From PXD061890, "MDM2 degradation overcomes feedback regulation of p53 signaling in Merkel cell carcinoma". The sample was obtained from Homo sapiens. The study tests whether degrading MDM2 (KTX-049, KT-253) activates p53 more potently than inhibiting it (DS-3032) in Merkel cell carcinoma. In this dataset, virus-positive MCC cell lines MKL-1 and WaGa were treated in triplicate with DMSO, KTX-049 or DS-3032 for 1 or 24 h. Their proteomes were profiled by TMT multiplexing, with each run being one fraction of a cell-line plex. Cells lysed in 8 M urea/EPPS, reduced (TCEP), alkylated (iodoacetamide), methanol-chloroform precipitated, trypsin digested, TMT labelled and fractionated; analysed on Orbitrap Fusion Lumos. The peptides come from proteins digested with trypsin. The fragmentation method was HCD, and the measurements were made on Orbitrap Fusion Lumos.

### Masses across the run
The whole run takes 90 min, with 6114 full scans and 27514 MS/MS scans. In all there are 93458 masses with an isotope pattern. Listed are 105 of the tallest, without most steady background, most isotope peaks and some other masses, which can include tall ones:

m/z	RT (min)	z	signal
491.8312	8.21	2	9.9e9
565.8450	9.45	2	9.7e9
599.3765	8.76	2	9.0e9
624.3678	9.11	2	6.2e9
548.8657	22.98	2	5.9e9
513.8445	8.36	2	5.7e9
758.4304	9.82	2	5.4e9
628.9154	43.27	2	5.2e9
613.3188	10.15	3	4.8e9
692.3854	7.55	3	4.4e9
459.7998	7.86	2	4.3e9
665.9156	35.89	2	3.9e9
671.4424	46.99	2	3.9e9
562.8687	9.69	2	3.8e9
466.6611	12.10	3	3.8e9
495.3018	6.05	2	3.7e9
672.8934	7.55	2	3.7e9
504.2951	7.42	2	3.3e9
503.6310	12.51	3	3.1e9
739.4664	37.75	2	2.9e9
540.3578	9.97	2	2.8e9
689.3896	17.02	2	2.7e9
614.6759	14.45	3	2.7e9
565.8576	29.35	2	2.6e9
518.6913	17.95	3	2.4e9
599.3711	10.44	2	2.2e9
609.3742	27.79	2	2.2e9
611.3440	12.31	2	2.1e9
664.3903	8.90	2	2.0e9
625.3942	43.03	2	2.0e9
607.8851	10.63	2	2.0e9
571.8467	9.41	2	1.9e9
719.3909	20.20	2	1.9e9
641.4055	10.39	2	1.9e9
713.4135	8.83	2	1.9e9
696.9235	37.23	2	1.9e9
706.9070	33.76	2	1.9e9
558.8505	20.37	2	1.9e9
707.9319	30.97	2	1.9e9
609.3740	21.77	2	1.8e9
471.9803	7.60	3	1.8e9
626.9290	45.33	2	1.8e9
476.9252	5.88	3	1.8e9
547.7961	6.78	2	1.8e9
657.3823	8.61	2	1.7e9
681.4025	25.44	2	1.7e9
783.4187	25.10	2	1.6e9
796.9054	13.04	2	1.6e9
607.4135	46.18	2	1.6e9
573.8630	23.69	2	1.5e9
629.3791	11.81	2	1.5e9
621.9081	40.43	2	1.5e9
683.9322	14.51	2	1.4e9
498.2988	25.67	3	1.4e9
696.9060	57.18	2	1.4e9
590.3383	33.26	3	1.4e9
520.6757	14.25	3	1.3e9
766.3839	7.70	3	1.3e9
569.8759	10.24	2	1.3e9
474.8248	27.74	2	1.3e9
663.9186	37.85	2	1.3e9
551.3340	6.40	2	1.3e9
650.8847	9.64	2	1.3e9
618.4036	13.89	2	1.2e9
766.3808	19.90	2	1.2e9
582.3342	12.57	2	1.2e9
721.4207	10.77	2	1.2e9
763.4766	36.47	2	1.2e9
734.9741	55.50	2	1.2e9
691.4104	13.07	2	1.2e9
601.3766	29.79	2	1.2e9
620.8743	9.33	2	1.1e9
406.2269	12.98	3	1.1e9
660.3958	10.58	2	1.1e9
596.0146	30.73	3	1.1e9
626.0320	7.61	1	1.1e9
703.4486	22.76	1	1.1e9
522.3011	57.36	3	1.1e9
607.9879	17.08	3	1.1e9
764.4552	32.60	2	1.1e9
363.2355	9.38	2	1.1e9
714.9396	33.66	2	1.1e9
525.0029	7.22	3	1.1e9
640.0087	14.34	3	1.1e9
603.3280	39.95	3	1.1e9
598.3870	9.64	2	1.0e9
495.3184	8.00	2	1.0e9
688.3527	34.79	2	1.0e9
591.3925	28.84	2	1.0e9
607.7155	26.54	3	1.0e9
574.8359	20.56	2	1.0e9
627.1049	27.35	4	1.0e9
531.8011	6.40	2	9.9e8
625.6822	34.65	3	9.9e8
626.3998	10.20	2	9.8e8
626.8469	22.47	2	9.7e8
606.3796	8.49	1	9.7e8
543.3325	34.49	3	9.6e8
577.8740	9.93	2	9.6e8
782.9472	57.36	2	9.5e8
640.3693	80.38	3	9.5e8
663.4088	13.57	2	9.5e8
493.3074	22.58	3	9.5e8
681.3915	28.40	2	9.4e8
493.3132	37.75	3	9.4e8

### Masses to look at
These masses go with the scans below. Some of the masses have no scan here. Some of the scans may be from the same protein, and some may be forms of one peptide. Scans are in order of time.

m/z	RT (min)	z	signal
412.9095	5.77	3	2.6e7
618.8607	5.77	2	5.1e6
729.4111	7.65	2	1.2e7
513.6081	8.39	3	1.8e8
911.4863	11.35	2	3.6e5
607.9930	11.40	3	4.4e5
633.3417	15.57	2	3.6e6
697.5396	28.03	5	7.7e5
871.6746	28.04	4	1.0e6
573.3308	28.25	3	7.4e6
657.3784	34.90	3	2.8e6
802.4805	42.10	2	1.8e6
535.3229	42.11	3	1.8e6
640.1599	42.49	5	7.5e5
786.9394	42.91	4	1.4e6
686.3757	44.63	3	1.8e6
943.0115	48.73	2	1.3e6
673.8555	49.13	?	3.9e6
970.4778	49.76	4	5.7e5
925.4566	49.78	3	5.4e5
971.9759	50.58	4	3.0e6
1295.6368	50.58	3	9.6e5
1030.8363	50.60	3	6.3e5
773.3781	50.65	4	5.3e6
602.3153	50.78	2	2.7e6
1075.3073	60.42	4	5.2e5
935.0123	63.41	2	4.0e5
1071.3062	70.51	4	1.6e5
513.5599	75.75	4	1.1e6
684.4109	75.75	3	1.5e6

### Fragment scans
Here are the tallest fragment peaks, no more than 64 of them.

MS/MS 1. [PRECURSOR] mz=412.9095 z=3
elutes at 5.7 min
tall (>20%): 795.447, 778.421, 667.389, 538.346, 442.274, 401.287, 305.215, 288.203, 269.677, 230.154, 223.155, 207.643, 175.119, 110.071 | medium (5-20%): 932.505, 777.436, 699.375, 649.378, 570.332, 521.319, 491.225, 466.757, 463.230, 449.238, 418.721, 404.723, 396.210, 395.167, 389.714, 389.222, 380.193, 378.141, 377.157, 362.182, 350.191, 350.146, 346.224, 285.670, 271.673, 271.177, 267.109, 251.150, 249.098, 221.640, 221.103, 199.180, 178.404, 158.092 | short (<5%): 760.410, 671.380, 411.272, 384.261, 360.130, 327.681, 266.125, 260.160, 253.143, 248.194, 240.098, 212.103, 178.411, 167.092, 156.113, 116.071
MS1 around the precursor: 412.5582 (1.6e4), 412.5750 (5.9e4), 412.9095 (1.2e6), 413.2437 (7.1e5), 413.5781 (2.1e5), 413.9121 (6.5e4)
Best candidate: [+304.2071]-HQEHILR [99%]
Identified fragments:
110.071 → immonium H
158.092 → y1-NH3
175.119 → y1
221.640 → b1++
223.155 → int(HI-CO)
249.098 → int(EH-H2O)
251.150 → int(HI)
267.109 → int(EH)
269.677 → y4++
271.177 → y2-NH3
285.670 → b2++
288.203 → y2
305.215 → tag ion
350.191 → b3++
362.182 → int(EHI-H2O)
377.157 → int(QEH-H2O)
380.193 → int(EHI)
384.261 → y3-NH3
389.222 → y6-H2O++
389.714 → y6-NH3++
395.167 → int(QEH)
401.287 → y3
418.721 → b4++
442.274 → b1
521.319 → y4-NH3
538.346 → y4
570.332 → b2
649.378 → y5-H2O
667.389 → y5
671.380 → a3
699.375 → b3
777.436 → y6-H2O
778.421 → y6-NH3
795.447 → y6

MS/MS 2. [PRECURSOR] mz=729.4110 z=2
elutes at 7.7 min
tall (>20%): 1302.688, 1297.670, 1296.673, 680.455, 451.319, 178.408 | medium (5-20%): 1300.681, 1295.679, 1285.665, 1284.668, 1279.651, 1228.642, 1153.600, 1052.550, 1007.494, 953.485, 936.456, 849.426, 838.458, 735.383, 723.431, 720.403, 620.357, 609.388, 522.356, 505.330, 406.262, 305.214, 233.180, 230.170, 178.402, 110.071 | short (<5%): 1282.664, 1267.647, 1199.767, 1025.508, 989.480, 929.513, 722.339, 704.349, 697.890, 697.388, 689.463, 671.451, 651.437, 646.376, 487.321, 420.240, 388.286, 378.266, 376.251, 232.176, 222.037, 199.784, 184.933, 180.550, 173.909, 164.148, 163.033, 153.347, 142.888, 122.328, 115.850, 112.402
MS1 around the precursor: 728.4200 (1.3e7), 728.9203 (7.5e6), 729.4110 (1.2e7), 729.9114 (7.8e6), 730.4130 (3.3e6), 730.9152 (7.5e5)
Best candidate: [+304.2071]-TVDDNSAK[+304.2071] [99%]
Identified fragments:
305.214 → tag ion
378.266 → a1
406.262 → b1
451.319 → y1
487.321 → b2-H2O
505.330 → b2
522.356 → y2
609.388 → y3
620.357 → b3
720.403 → parent-H2O++
723.431 → y4
735.383 → b4
838.458 → y5
849.426 → b5
936.456 → b6
953.485 → y6
989.480 → b7-H2O
1007.494 → b7
1052.550 → y7

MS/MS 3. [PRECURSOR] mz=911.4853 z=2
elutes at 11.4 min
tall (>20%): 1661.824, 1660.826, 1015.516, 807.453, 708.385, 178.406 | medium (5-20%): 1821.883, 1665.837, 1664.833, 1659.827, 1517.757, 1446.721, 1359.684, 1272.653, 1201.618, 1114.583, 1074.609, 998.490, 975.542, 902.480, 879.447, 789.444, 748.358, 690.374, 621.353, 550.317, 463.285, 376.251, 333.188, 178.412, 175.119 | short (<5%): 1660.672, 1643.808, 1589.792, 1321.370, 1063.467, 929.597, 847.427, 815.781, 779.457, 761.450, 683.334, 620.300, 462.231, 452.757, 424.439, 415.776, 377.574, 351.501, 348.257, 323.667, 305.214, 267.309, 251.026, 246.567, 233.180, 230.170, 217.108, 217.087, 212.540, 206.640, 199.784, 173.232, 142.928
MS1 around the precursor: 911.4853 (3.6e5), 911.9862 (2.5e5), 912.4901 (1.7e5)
Best candidate: [+304.2071]-ASSASVPAVGASAEGTR [99%]
Identified fragments:
175.119 → y1
305.214 → tag ion
333.188 → y3
348.257 → a1
376.251 → b1
462.231 → y4
463.285 → b2
550.317 → b3
620.300 → y6
621.353 → b4
690.374 → b5-H2O
708.385 → b5
748.358 → y8
779.457 → a6
789.444 → b6-H2O
807.453 → b6
847.427 → y9
902.480 → parent-H2O++
975.542 → b8
998.490 → y11-NH3
1015.516 → y11
1074.609 → b9
1114.583 → y12
1201.618 → y13
1272.653 → y14
1359.684 → y15
1446.721 → y16

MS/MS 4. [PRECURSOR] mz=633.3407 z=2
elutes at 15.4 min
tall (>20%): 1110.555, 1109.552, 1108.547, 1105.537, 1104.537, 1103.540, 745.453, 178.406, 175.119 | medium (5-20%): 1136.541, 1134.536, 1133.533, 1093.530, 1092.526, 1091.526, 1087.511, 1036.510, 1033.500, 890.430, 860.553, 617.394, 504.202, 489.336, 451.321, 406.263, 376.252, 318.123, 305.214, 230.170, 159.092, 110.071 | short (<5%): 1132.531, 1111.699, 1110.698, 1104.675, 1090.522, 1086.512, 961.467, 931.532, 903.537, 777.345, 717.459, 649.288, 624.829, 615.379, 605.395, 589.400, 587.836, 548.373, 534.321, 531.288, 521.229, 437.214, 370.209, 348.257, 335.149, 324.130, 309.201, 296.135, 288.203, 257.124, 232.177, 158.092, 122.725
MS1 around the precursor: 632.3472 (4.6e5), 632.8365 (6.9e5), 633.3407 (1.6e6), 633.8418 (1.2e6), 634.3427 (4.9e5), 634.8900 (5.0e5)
Best candidate: [+304.2071]-ALQQWC[+57.0215]R [99%]
Identified fragments:
158.092 → y1-NH3
159.092 → immonium W
175.119 → y1
305.214 → tag ion
318.123 → y2-NH3
335.149 → y2
348.257 → a1
370.209 → int(LQQ)
376.252 → b1
489.336 → b2
504.202 → y3-NH3
521.229 → y3
589.400 → a3
617.394 → b3
624.829 → parent-NH3++
649.288 → y4
717.459 → a4
745.453 → b4
777.345 → y5
890.430 → y6
903.537 → a5
931.532 → b5

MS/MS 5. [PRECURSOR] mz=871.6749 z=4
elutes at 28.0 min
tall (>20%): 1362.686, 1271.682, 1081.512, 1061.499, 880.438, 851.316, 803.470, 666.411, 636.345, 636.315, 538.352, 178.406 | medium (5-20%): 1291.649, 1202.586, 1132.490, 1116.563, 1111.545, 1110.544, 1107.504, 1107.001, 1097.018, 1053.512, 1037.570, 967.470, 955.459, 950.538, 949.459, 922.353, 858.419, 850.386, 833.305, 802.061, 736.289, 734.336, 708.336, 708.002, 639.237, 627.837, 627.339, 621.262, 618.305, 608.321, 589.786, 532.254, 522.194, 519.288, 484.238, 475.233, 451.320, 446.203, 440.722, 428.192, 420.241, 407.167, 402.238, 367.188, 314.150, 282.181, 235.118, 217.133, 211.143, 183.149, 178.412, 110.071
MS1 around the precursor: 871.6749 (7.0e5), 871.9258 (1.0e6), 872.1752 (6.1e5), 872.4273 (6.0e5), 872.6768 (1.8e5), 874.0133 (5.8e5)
Best candidate: [+304.2071]-DSEPFSNPLAPDGHDVDDPHSFHQSK[+304.2071] [99%]
Identified fragments:
110.071 → immonium H
183.149 → int(PL-CO)
211.143 → int(PL)
235.118 → int(PH)
282.181 → int(PLA)
402.238 → y4++
407.167 → int(PDGH)
420.241 → b1
446.203 → int(PFSN)
451.320 → y1
519.288 → y6++
522.194 → int(PDGHD)
538.352 → y2
608.321 → a3
618.305 → y13+++
621.262 → int(PDGHDV)
627.339 → y8-H2O++
627.837 → y8-NH3++
636.315 → b3
636.345 → y8++
666.411 → y3
708.002 → y16+++
708.336 → y16+++ isotope
734.336 → int(PHSFHQ)
803.470 → y4
858.419 → y12++
880.438 → b5
949.459 → b6-H2O
950.538 → y5
955.459 → y14++
967.470 → b6
1037.570 → y6
1053.512 → a7
1061.499 → y16++
1081.512 → b7
1097.018 → y17++
1107.001 → b18++
1107.504 → b18++ isotope
1271.682 → y8
1291.649 → b9
1362.686 → b10

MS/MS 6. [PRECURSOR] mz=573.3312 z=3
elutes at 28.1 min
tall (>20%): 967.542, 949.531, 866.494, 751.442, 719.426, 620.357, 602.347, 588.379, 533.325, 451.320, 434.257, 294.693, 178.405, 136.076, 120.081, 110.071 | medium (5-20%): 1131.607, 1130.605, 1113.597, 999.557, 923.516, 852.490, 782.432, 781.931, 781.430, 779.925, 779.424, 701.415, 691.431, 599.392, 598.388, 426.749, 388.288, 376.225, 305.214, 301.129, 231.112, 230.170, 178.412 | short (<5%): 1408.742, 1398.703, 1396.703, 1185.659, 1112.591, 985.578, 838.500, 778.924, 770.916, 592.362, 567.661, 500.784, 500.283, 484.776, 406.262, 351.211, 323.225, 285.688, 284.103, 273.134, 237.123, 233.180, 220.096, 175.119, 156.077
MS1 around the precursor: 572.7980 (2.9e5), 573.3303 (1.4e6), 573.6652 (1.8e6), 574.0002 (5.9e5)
Best candidate: [+304.2071]-EVSVFTYHK[+304.2071] [99%]
Identified fragments:
110.071 → immonium H
120.081 → immonium F
136.076 → immonium Y
273.134 → int(YH-CO)
294.693 → y2++
301.129 → int(YH)
305.214 → tag ion
376.225 → y3++
406.262 → a1
426.749 → y4++
434.257 → b1
451.320 → y1
500.283 → y5++
500.784 → y5++ isotope
533.325 → b2
588.379 → y2
592.362 → a3
602.347 → b3-H2O
620.357 → b3
691.431 → a4
701.415 → b4-H2O
719.426 → b4
751.442 → y3
838.500 → a5
852.490 → y4
866.494 → b5
949.531 → b6-H2O
967.542 → b6
999.557 → y5
1112.591 → b7-H2O
1130.605 → b7
1131.607 → b7 isotope
1185.659 → y7

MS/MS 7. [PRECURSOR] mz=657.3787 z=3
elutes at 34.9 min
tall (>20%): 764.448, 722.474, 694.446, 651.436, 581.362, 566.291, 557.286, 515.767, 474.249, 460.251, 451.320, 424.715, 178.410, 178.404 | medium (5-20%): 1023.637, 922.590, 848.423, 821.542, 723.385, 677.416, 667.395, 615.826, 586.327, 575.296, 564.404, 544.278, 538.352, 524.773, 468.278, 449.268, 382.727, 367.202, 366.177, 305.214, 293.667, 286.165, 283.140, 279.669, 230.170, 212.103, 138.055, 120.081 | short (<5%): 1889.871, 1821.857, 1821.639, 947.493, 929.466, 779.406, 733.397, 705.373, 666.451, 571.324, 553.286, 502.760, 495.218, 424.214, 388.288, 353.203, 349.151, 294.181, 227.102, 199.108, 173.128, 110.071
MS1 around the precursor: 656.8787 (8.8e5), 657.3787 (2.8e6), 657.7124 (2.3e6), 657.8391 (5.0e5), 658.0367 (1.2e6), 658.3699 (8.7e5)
Best candidate: [+304.2071]-SGHFDVTTVASIK[+304.2071] [99%]
Identified fragments:
110.071 → immonium H
120.081 → immonium F
293.667 → b3++
305.214 → tag ion
367.202 → b4++
424.715 → b5++
449.268 → b2
451.320 → y1
474.249 → b6++
515.767 → b7-H2O++
524.773 → b7++
564.404 → y2
566.291 → b8-H2O++
575.296 → b8++
586.327 → b3
615.826 → b9-H2O++
651.436 → y3
722.474 → y4
733.397 → b4
821.542 → y5
848.423 → b5
922.590 → y6
947.493 → b6
1023.637 → y7

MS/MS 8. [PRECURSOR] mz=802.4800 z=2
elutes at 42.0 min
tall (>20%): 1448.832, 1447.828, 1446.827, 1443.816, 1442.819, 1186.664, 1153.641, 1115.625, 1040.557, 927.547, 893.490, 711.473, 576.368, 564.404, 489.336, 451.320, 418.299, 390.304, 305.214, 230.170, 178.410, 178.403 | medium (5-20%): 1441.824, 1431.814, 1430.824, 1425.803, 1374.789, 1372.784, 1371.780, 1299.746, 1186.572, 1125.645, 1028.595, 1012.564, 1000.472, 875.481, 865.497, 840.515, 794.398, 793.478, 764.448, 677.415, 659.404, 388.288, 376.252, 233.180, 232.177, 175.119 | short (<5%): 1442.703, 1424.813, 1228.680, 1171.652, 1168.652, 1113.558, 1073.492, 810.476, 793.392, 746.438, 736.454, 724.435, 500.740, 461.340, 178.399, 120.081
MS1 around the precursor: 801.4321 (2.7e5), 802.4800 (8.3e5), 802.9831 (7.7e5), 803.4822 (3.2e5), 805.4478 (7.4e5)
Best candidate: [+304.2071]-IASTSEFLK[+304.2071] [99%]
Identified fragments:
120.081 → immonium F
305.214 → tag ion
390.304 → a1
418.299 → b1
451.320 → y1
461.340 → a2
489.336 → b2
564.404 → y2
576.368 → b3
659.404 → b4-H2O
677.415 → b4
711.473 → y3
736.454 → a5
746.438 → b5-H2O
764.448 → b5
793.478 → parent-H2O++
840.515 → y4
865.497 → a6
875.481 → b6-H2O
893.490 → b6
927.547 → y5
1012.564 → a7
1028.595 → y6
1040.557 → b7
1115.625 → y7
1125.645 → a8
1153.641 → b8
1168.652 → y8-H2O
1186.664 → y8

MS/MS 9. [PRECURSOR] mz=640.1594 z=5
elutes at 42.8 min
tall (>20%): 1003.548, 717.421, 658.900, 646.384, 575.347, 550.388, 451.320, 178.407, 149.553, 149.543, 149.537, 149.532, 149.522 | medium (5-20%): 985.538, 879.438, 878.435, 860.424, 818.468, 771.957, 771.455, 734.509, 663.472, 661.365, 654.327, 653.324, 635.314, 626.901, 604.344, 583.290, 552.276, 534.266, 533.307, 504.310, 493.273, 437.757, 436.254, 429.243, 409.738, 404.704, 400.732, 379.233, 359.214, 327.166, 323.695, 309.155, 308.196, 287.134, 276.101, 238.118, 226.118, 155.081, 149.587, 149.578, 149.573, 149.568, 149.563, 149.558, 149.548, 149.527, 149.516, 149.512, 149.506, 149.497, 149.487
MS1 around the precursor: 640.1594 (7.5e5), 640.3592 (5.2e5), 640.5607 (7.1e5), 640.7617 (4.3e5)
Best candidate: [+304.2071]-GAAAAATGQPGTAPAGTPGAPPLAGM[+15.9949]AIVK[+304.2071] [90%]
Identified fragments:
226.118 → int(PAG)
276.101 → int(AGM[+15.9949])
287.134 → int(TGQ)
308.196 → int(PPL)
327.166 → int(PGTA)
379.233 → int(APPL)
436.254 → int(PPLAG)
451.320 → y1
504.310 → b3
533.307 → int(PGAPPL)
550.388 → y2
575.347 → b4
583.290 → int(PPLAGM[+15.9949])
626.901 → y10-CH4SO++
646.384 → b5
658.900 → y10++
663.472 → y3
717.421 → b6
734.509 → y4
771.455 → y13++
771.957 → y13++ isotope
818.468 → b7
985.538 → b9-H2O
1003.548 → b9

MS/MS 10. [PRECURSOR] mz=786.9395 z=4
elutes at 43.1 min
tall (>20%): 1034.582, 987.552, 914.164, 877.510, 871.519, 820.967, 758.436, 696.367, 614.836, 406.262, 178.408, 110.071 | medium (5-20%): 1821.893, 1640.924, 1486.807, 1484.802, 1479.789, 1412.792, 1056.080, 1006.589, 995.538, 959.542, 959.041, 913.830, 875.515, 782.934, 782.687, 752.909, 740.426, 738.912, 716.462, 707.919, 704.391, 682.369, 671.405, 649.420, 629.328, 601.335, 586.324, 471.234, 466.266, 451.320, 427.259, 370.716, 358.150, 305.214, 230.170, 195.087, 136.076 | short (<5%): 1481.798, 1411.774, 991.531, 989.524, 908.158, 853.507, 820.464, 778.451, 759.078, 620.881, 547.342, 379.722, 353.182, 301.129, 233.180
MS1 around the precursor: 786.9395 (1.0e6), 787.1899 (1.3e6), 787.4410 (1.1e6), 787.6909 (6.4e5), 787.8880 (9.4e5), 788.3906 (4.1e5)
Best candidate: [+304.2071]-TPPASLYHGYLPENGVLRPEPTK[+304.2071] [99%]
Identified fragments:
110.071 → immonium H
136.076 → immonium Y
195.087 → int(HG)
301.129 → int(YH)
305.214 → tag ion
353.182 → int(PPAS)
358.150 → int(YHG)
406.262 → b1
451.320 → y1
466.266 → int(PPASL)
471.234 → int(LYHG)
586.324 → b8++
614.836 → b9++
629.328 → int(PPASLY)
649.420 → y3
671.405 → b4
696.367 → b10++
704.391 → y16+++
707.919 → y10++
740.426 → b5-H2O
752.909 → b11++
758.436 → b5
782.687 → parent-NH3++++
782.934 → parent-NH3++++ isotope
820.967 → y12++
853.507 → b6-H2O
871.519 → b6
875.515 → y5
877.510 → y13++
913.830 → y22+++
914.164 → y22+++ isotope
959.041 → y14++
959.542 → y14++ isotope
987.552 → y15++
1006.589 → a7
1034.582 → b7
1056.080 → y16++
1486.807 → b11-H2O
1640.924 → y12

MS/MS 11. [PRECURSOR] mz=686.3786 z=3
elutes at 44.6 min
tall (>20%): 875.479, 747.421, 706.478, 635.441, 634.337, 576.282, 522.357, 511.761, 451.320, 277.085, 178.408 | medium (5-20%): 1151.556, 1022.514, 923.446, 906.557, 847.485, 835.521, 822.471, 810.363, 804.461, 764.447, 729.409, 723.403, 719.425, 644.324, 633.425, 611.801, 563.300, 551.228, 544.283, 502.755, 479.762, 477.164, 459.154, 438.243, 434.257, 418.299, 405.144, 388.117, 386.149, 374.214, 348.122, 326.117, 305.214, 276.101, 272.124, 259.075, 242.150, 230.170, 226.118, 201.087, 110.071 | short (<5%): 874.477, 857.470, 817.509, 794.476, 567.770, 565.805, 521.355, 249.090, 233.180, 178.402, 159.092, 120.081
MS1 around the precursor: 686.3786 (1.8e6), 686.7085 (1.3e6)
Best candidate: [+304.2071]-EEALQM[+15.9949]EAEALAK[+304.2071] [90%]
Identified fragments:
201.087 → int(EA)
242.150 → int(LQ)
249.090 → int(M[+15.9949]E-CO)
259.075 → int(M[+15.9949]E-H2O)
272.124 → int(AEA)
276.101 → int(QM[+15.9949])
277.085 → int(M[+15.9949]E)
305.214 → tag ion
348.122 → int(M[+15.9949]EA)
405.144 → int(QM[+15.9949]E)
434.257 → b1
451.320 → y1
477.164 → int(M[+15.9949]EAE)
522.357 → y2
563.300 → b2
634.337 → b3
635.441 → y3
706.478 → y4
719.425 → a4
729.409 → b4-H2O
747.421 → b4
817.509 → y5-H2O
835.521 → y5
847.485 → a5
857.470 → b5-H2O
875.479 → b5
906.557 → y6
1022.514 → b6
1151.556 → b7

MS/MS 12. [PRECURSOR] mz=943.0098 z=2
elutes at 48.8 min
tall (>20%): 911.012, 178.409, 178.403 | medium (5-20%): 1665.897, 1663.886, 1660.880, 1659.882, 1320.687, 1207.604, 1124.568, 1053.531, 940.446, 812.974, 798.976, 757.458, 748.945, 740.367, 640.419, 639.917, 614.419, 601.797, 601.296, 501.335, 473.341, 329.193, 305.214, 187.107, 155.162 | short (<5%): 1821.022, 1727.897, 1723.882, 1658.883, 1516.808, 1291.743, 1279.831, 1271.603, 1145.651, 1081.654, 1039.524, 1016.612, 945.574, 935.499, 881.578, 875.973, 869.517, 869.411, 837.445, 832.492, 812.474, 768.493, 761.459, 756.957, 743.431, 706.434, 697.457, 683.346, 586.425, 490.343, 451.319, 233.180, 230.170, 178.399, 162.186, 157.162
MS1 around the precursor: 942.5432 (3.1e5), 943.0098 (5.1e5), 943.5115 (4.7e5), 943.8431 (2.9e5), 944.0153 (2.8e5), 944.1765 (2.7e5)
Best candidate: [+304.2071]-PVLM[+15.9949]ALAEGPGAEGPR [99%]
Identified fragments:
305.214 → tag ion
329.193 → y3
473.341 → a2
501.335 → b2
586.425 → a3
614.419 → b3
683.346 → y7
697.457 → b4-CH4SO
740.367 → y8
761.459 → b4
768.493 → b5-CH4SO
832.492 → b5
869.411 → y9
881.578 → b6-CH4SO
911.012 → parent-CH4SO++
940.446 → y10
945.574 → b6
1016.612 → b7
1053.531 → y11
1081.654 → b8-CH4SO
1124.568 → y12
1145.651 → b8
1207.604 → y13-CH4SO
1271.603 → y13
1320.687 → y14-CH4SO

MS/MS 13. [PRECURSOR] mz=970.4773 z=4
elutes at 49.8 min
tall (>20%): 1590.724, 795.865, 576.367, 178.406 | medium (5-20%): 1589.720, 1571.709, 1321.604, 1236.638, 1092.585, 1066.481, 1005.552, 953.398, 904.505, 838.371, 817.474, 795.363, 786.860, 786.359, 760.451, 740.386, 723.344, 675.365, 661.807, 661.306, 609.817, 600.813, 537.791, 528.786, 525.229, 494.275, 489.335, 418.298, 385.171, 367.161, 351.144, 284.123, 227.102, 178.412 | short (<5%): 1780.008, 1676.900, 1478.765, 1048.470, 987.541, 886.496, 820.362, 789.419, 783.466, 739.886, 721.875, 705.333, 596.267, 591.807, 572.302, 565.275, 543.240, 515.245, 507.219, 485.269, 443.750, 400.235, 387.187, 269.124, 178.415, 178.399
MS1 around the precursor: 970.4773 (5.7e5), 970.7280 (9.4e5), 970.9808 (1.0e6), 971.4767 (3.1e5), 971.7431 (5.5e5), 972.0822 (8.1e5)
Best candidate: unknown

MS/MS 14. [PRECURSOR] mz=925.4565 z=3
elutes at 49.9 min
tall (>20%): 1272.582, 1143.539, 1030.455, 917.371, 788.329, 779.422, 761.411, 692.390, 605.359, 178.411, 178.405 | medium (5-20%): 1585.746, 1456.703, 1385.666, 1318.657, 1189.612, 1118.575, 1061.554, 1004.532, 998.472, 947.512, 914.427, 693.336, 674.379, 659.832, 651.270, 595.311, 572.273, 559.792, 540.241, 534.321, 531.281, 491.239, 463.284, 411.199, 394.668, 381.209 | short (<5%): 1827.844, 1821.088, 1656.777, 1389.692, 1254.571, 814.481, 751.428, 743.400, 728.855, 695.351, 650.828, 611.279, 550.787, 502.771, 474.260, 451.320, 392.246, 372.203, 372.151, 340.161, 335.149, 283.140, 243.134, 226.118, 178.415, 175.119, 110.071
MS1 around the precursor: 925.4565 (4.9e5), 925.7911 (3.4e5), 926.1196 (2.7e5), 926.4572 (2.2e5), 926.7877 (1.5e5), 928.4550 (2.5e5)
Best candidate: [+304.2071]-SAAASSPAGGGAEALELLEHC[+57.0215]GVC[+57.0215]R [99%]
Identified fragments:
110.071 → immonium H
175.119 → y1
226.118 → int(PAG)
243.134 → int(LE)
283.140 → int(PAGG)
335.149 → y2
340.161 → int(PAGGG)
392.246 → b1
394.668 → y6++
411.199 → int(PAGGGA)
463.284 → b2
491.239 → y4
534.321 → b3
572.273 → y9++
605.359 → b4
651.270 → y5
674.379 → b5-H2O
692.390 → b5
693.336 → y11++
728.855 → y12++
751.428 → a6
761.411 → b6-H2O
779.422 → b6
788.329 → y6
914.427 → y17++
917.371 → y7
947.512 → b8
998.472 → y19++
1004.532 → b9
1030.455 → y8
1061.554 → b10
1118.575 → b11
1143.539 → y9
1189.612 → b12
1254.571 → y10-H2O
1272.582 → y10
1318.657 → b13
1385.666 → y11
1389.692 → b14
1456.703 → y12
1585.746 → y13
1656.777 → y14
1827.844 → y17

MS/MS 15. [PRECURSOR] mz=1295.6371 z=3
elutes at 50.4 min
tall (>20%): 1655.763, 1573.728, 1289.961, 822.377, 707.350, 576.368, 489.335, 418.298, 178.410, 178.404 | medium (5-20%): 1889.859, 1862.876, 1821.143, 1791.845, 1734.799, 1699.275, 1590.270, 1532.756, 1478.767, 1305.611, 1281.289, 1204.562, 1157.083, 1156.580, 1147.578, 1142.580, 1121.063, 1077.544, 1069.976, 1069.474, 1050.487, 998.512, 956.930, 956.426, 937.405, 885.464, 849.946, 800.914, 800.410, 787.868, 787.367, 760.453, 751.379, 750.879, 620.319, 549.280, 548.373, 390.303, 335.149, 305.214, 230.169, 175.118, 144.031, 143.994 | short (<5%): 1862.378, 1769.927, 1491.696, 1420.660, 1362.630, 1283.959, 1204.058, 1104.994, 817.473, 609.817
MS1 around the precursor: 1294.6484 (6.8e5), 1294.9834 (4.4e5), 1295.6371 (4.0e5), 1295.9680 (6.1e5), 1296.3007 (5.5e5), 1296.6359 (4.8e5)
Best candidate: [+304.2071]-LASPSGSTSSGLEVVAPEGTSAPGGGPGTLDDSATIC[+57.0215]R + a sodium ion in place of a proton (+21.982 Da) (site open) [90%]
Identified fragments:
175.118 → y1
305.214 → tag ion
335.149 → y2
390.303 → a1
418.298 → b1
489.335 → b2
548.373 → a3
549.280 → y4
576.368 → b3
620.319 → y5
707.350 → y6
760.453 → b5
787.367 → y16++
787.868 → y16++ isotope
817.473 → b6
822.377 → y7
937.405 → y8
1050.487 → y9
1069.474 → y22++
1069.976 → y22++ isotope
1104.994 → y23++
1204.058 → y25++
1289.961 → parent-NH3+++
1305.611 → y12
1362.630 → y13
1478.767 → b13
1573.728 → y16
1889.859 → y20

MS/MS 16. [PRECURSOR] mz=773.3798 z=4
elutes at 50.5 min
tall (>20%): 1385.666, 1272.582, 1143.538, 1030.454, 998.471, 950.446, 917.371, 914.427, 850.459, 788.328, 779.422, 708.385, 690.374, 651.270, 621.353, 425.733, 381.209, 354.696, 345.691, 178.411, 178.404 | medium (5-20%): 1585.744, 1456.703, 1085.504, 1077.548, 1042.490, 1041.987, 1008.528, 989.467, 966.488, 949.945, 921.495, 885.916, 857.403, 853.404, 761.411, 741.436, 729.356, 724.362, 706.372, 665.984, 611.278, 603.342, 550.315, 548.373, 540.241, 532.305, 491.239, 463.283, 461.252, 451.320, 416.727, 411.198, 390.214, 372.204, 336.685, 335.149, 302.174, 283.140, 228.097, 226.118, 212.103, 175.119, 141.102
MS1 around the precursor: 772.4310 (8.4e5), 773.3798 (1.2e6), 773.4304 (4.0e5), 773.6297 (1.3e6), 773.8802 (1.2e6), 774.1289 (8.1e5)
Compared with scan 14, this peptide measures about 316.14 Da heavier. Recurring here: that scan's y8, y9, y10, y11, y12, y13, y17++ and y19++. Shifted by that mass: that scan's b1 to 708.385 (b5 here), b3 to 850.459 (b7 here), b4 to 921.495 (b8 here), b5 to 1008.528 (b9 here).
Best candidate: [+304.2071]-SASASAAASSPAGGGAEALELLEHC[+57.0215]GVC[+57.0215]R [99%]
Identified fragments:
175.119 → y1
226.118 → int(PAG)
283.140 → int(PAGG)
335.149 → y2
411.198 → int(PAGGGA)
463.283 → b2
491.239 → y4
532.305 → b3-H2O
550.315 → b3
603.342 → b4-H2O
621.353 → b4
651.270 → y5
665.984 → y19+++
690.374 → b5-H2O
708.385 → b5
761.411 → b6-H2O
779.422 → b6
788.328 → y6
850.459 → b7
857.403 → y15++
885.916 → y16++
914.427 → y17++
917.371 → y7
921.495 → b8
949.945 → y18++
950.446 → y18++ isotope
989.467 → y19-H2O++
998.471 → y19++
1008.528 → b9
1030.454 → y8
1041.987 → y20++
1042.490 → y20++ isotope
1077.548 → b10-H2O
1085.504 → y21++
1143.538 → y9
1272.582 → y10
1385.666 → y11
1456.703 → y12
1585.744 → y13

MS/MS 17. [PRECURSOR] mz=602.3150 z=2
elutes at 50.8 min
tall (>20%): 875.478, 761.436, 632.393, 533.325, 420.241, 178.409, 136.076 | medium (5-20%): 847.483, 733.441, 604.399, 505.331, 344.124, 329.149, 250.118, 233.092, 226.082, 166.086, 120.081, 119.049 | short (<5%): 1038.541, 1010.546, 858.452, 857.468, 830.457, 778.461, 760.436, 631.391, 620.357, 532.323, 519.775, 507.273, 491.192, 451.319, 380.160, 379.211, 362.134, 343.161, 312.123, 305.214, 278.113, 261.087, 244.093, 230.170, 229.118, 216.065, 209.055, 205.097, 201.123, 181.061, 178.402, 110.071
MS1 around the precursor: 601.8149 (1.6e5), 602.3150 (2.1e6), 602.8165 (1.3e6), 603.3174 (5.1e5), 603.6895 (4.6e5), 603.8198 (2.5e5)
Best candidate: [+304.2071]-DIVENYF [99%]
Identified fragments:
120.081 → immonium F
136.076 → immonium Y
166.086 → y1
201.123 → int(VE-CO)
226.082 → int(EN-H2O)
229.118 → int(VE)
244.093 → int(EN)
250.118 → int(NY-CO)
278.113 → int(NY)
305.214 → tag ion
329.149 → y2
343.161 → int(VEN)
420.241 → b1
505.331 → a2
533.325 → b2
604.399 → a3
632.393 → b3
733.441 → a4
761.436 → b4
847.483 → a5
857.468 → b5-H2O
858.452 → b5-NH3
875.478 → b5
1010.546 → a6
1038.541 → b6

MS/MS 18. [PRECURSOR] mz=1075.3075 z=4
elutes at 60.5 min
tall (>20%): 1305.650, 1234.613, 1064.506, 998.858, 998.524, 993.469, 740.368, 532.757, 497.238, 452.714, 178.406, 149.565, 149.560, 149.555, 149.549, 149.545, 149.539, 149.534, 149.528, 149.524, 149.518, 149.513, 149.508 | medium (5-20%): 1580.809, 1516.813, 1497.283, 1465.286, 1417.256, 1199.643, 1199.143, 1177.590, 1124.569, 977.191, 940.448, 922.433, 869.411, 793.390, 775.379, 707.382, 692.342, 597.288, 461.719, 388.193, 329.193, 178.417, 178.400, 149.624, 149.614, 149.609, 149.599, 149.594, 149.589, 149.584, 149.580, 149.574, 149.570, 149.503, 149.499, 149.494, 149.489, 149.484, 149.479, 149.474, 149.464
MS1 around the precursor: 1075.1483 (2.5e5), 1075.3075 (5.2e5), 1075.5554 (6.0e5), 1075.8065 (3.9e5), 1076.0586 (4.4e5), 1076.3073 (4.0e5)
Against scan 12, the neutral mass is about 2413.20 Da heavier. Shared peaks include that scan's y3, y8, y9, y10 and y12.
Best candidate: [+304.2071]-EEETEAAIGAPPTATEGPETK[+304.2071]PVLM[+15.9949]ALAEGPGAEGPR [90%]
Identified fragments:
329.193 → y3
461.719 → y10-H2O++
597.288 → int(PPTATE)
692.342 → b3
740.368 → y8
775.379 → b4-H2O
793.390 → b4
869.411 → y9
922.433 → b5
940.448 → y10
993.469 → b6
998.524 → y27+++
998.858 → y27+++ isotope
1064.506 → b7
1124.569 → y12
1177.590 → b8
1199.143 → y21++
1199.643 → y21++ isotope
1234.613 → b9
1305.650 → b10
1465.286 → y27-CH4SO++
1497.283 → y27++
1516.813 → y16-CH4SO
1580.809 → y16

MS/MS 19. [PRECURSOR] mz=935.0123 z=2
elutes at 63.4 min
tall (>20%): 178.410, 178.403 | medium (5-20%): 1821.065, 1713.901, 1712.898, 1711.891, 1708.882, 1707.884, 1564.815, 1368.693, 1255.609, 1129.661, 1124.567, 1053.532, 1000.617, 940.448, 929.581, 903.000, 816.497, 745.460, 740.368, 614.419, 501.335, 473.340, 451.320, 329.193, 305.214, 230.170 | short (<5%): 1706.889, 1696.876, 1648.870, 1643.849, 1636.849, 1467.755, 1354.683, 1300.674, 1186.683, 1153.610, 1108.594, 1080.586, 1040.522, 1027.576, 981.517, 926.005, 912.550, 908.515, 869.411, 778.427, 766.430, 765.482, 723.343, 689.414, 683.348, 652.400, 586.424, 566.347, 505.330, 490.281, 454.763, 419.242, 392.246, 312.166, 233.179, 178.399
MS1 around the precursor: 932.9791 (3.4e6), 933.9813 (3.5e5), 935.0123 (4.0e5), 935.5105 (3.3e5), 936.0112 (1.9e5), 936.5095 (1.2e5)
Relative to scan 12, the neutral mass is about 16.00 Da lighter. The peaks in common include that scan's b3, y3, y7, y8, y9, y10, y11 and y12. Moved by the same mass: that scan's b4 to 745.460, b5 to 816.497, b6 to 929.581, b7 to 1000.617, b8 to 1129.661.
Best candidate: [+304.2071]-PVLMALAEGPGAEGPR [99%]
Identified fragments:
305.214 → tag ion
312.166 → y3-NH3
329.193 → y3
473.340 → a2
501.335 → b2
586.424 → a3
614.419 → b3
683.348 → y7
723.343 → y8-NH3
740.368 → y8
745.460 → b4
816.497 → b5
869.411 → y9
926.005 → parent-H2O++
929.581 → b6
940.448 → y10
1000.617 → b7
1053.532 → y11
1124.567 → y12
1129.661 → b8
1186.683 → b9
1255.609 → y13
1368.693 → y14
1467.755 → y15

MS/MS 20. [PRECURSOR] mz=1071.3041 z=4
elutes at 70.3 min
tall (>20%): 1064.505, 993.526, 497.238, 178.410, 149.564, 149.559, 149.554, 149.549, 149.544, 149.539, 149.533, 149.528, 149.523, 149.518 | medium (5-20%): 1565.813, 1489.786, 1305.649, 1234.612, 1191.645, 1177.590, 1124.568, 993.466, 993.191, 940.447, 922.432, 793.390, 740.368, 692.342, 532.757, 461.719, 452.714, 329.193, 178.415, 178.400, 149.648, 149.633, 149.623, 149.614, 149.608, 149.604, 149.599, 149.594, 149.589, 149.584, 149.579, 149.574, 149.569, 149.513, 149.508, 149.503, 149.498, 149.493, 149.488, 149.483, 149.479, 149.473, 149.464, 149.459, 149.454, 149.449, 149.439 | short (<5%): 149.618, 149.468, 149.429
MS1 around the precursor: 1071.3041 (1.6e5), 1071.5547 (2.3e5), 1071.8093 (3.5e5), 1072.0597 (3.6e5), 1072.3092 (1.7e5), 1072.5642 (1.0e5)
Relative to scan 18, the neutral mass is about 16.01 Da lighter. Shared peaks include scan 18's b7, b8, b9, b10, y3, y8, y10 and y12. Shifted by that mass, divided by the ion's charge: that scan's y27+++ to 993.191.
Best candidate: [+304.2071]-EEETEAAIGAPPTATEGPETK[+304.2071]PVLMALAEGPGAEGPR [90%]
Identified fragments:
329.193 → y3
461.719 → y10-H2O++
692.342 → b3
740.368 → y8
793.390 → b4
922.432 → b5
940.447 → y10
993.191 → y27+++
993.466 → b6
1064.505 → b7
1124.568 → y12
1177.590 → b8
1234.612 → b9
1305.649 → b10

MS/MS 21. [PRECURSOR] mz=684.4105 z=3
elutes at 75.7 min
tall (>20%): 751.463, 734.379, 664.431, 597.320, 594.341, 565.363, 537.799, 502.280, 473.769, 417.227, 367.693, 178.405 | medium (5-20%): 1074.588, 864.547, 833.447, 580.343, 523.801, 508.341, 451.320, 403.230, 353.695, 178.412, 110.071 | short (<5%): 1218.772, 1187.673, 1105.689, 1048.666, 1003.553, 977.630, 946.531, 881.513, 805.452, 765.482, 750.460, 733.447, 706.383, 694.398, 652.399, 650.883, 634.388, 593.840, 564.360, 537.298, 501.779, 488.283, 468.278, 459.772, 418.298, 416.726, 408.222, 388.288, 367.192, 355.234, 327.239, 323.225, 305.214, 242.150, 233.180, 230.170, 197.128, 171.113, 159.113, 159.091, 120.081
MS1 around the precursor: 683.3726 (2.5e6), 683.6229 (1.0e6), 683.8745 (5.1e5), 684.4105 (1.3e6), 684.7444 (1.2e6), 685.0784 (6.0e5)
Best candidate: [+304.2071]-YEHVLGALLSVGGK[+304.2071] [99%]
Identified fragments:
110.071 → immonium H
171.113 → int(LG)
242.150 → int(LGA)
305.214 → tag ion
355.234 → int(LGAL)
367.693 → b3++
408.222 → b4-H2O++
417.227 → b4++
451.320 → y1
468.278 → b1
473.769 → b5++
502.280 → b6++
508.341 → y2
537.799 → b7++
565.363 → y3
594.341 → b8++
597.320 → b2
650.883 → b9++
664.431 → y4
694.398 → b10++
706.383 → a3
733.447 → y5-H2O
734.379 → b3
751.463 → y5
805.452 → a4
833.447 → b4
864.547 → y6
946.531 → b5
977.630 → y7
1003.553 → b6
1048.666 → y8
1074.588 → b7
1105.689 → y9
1187.673 → b8
1218.772 → y10

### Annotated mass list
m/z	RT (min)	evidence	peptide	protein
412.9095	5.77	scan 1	[+304.2071]-HQEHILR	TRIM28
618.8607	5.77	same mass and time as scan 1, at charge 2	[+304.2071]-HQEHILR	TRIM28
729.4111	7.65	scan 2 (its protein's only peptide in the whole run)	[+304.2071]-TVDDNSAK[+304.2071]	SENP7 (rests on one peptide)
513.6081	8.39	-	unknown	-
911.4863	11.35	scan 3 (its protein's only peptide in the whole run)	[+304.2071]-ASSASVPAVGASAEGTR	PANK2 (rests on one peptide)
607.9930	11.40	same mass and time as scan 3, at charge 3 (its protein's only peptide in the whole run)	[+304.2071]-ASSASVPAVGASAEGTR	PANK2 (rests on one peptide)
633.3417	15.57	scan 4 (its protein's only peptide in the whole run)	[+304.2071]-ALQQWC[+57.0215]R	MICALL2 (rests on one peptide)
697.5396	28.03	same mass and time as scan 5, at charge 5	[+304.2071]-DSEPFSNPLAPDGHDVDDPHSFHQSK[+304.2071]	IK
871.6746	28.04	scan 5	[+304.2071]-DSEPFSNPLAPDGHDVDDPHSFHQSK[+304.2071]	IK
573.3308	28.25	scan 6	[+304.2071]-EVSVFTYHK[+304.2071]	PIK3C2A
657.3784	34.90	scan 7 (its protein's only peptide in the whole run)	[+304.2071]-SGHFDVTTVASIK[+304.2071]	DLG5 (rests on one peptide)
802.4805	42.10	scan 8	[+304.2071]-IASTSEFLK[+304.2071]	PIK3C2A
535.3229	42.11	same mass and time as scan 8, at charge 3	[+304.2071]-IASTSEFLK[+304.2071]	PIK3C2A
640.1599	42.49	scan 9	[+304.2071]-GAAAAATGQPGTAPAGTPGAPPLAGM[+15.9949]AIVK[+304.2071]	TRIM28
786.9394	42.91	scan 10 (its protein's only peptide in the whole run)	[+304.2071]-TPPASLYHGYLPENGVLRPEPTK[+304.2071]	SYNPO (or a close relative) (rests on one peptide)
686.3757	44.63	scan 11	[+304.2071]-EEALQM[+15.9949]EAEALAK[+304.2071]	PIK3C2A
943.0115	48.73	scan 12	[+304.2071]-PVLM[+15.9949]ALAEGPGAEGPR	TRIM28
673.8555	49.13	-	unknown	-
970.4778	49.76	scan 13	unknown	-
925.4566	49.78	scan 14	[+304.2071]-SAAASSPAGGGAEALELLEHC[+57.0215]GVC[+57.0215]R	TRIM28
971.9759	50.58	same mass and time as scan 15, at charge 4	[+304.2071]-LASPSGSTSSGLEVVAPEGTSAPGGGPGTLDDSATIC[+57.0215]R plus a sodium ion in place of a proton (+21.982 Da), site not determined	TRIM28
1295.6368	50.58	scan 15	[+304.2071]-LASPSGSTSSGLEVVAPEGTSAPGGGPGTLDDSATIC[+57.0215]R with a sodium ion in place of a proton (+21.982 Da) (unlocalised)	TRIM28
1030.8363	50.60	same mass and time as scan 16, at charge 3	[+304.2071]-SASASAAASSPAGGGAEALELLEHC[+57.0215]GVC[+57.0215]R	TRIM28
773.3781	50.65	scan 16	[+304.2071]-SASASAAASSPAGGGAEALELLEHC[+57.0215]GVC[+57.0215]R	TRIM28
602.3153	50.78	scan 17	[+304.2071]-DIVENYF	TRIM28
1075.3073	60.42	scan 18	[+304.2071]-EEETEAAIGAPPTATEGPETK[+304.2071]PVLM[+15.9949]ALAEGPGAEGPR	TRIM28
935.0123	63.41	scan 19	[+304.2071]-PVLMALAEGPGAEGPR	TRIM28
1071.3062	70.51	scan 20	[+304.2071]-EEETEAAIGAPPTATEGPETK[+304.2071]PVLMALAEGPGAEGPR	TRIM28
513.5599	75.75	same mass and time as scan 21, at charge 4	[+304.2071]-YEHVLGALLSVGGK[+304.2071]	PIK3C2A
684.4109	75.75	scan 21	[+304.2071]-YEHVLGALLSVGGK[+304.2071]	PIK3C2A

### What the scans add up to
- Scans 1, 9, 12, 14, 15, 16, 17, 18, 19 and 20: 8 peptides of Transcription intermediary factor 1-beta (TRIM28, Q13263). These scans cover residues 41-69, 128-134, 341-347 and 525-629 of its 835 residues.
- Scans 6, 8, 11 and 21: 4 peptides of Phosphatidylinositol 4-phosphate 3-kinase C2 domain-containing subunit alpha (PIK3C2A, O00443). These scans cover residues 29-41, 230-238, 1027-1040 and 1426-1434 of its 1686 residues.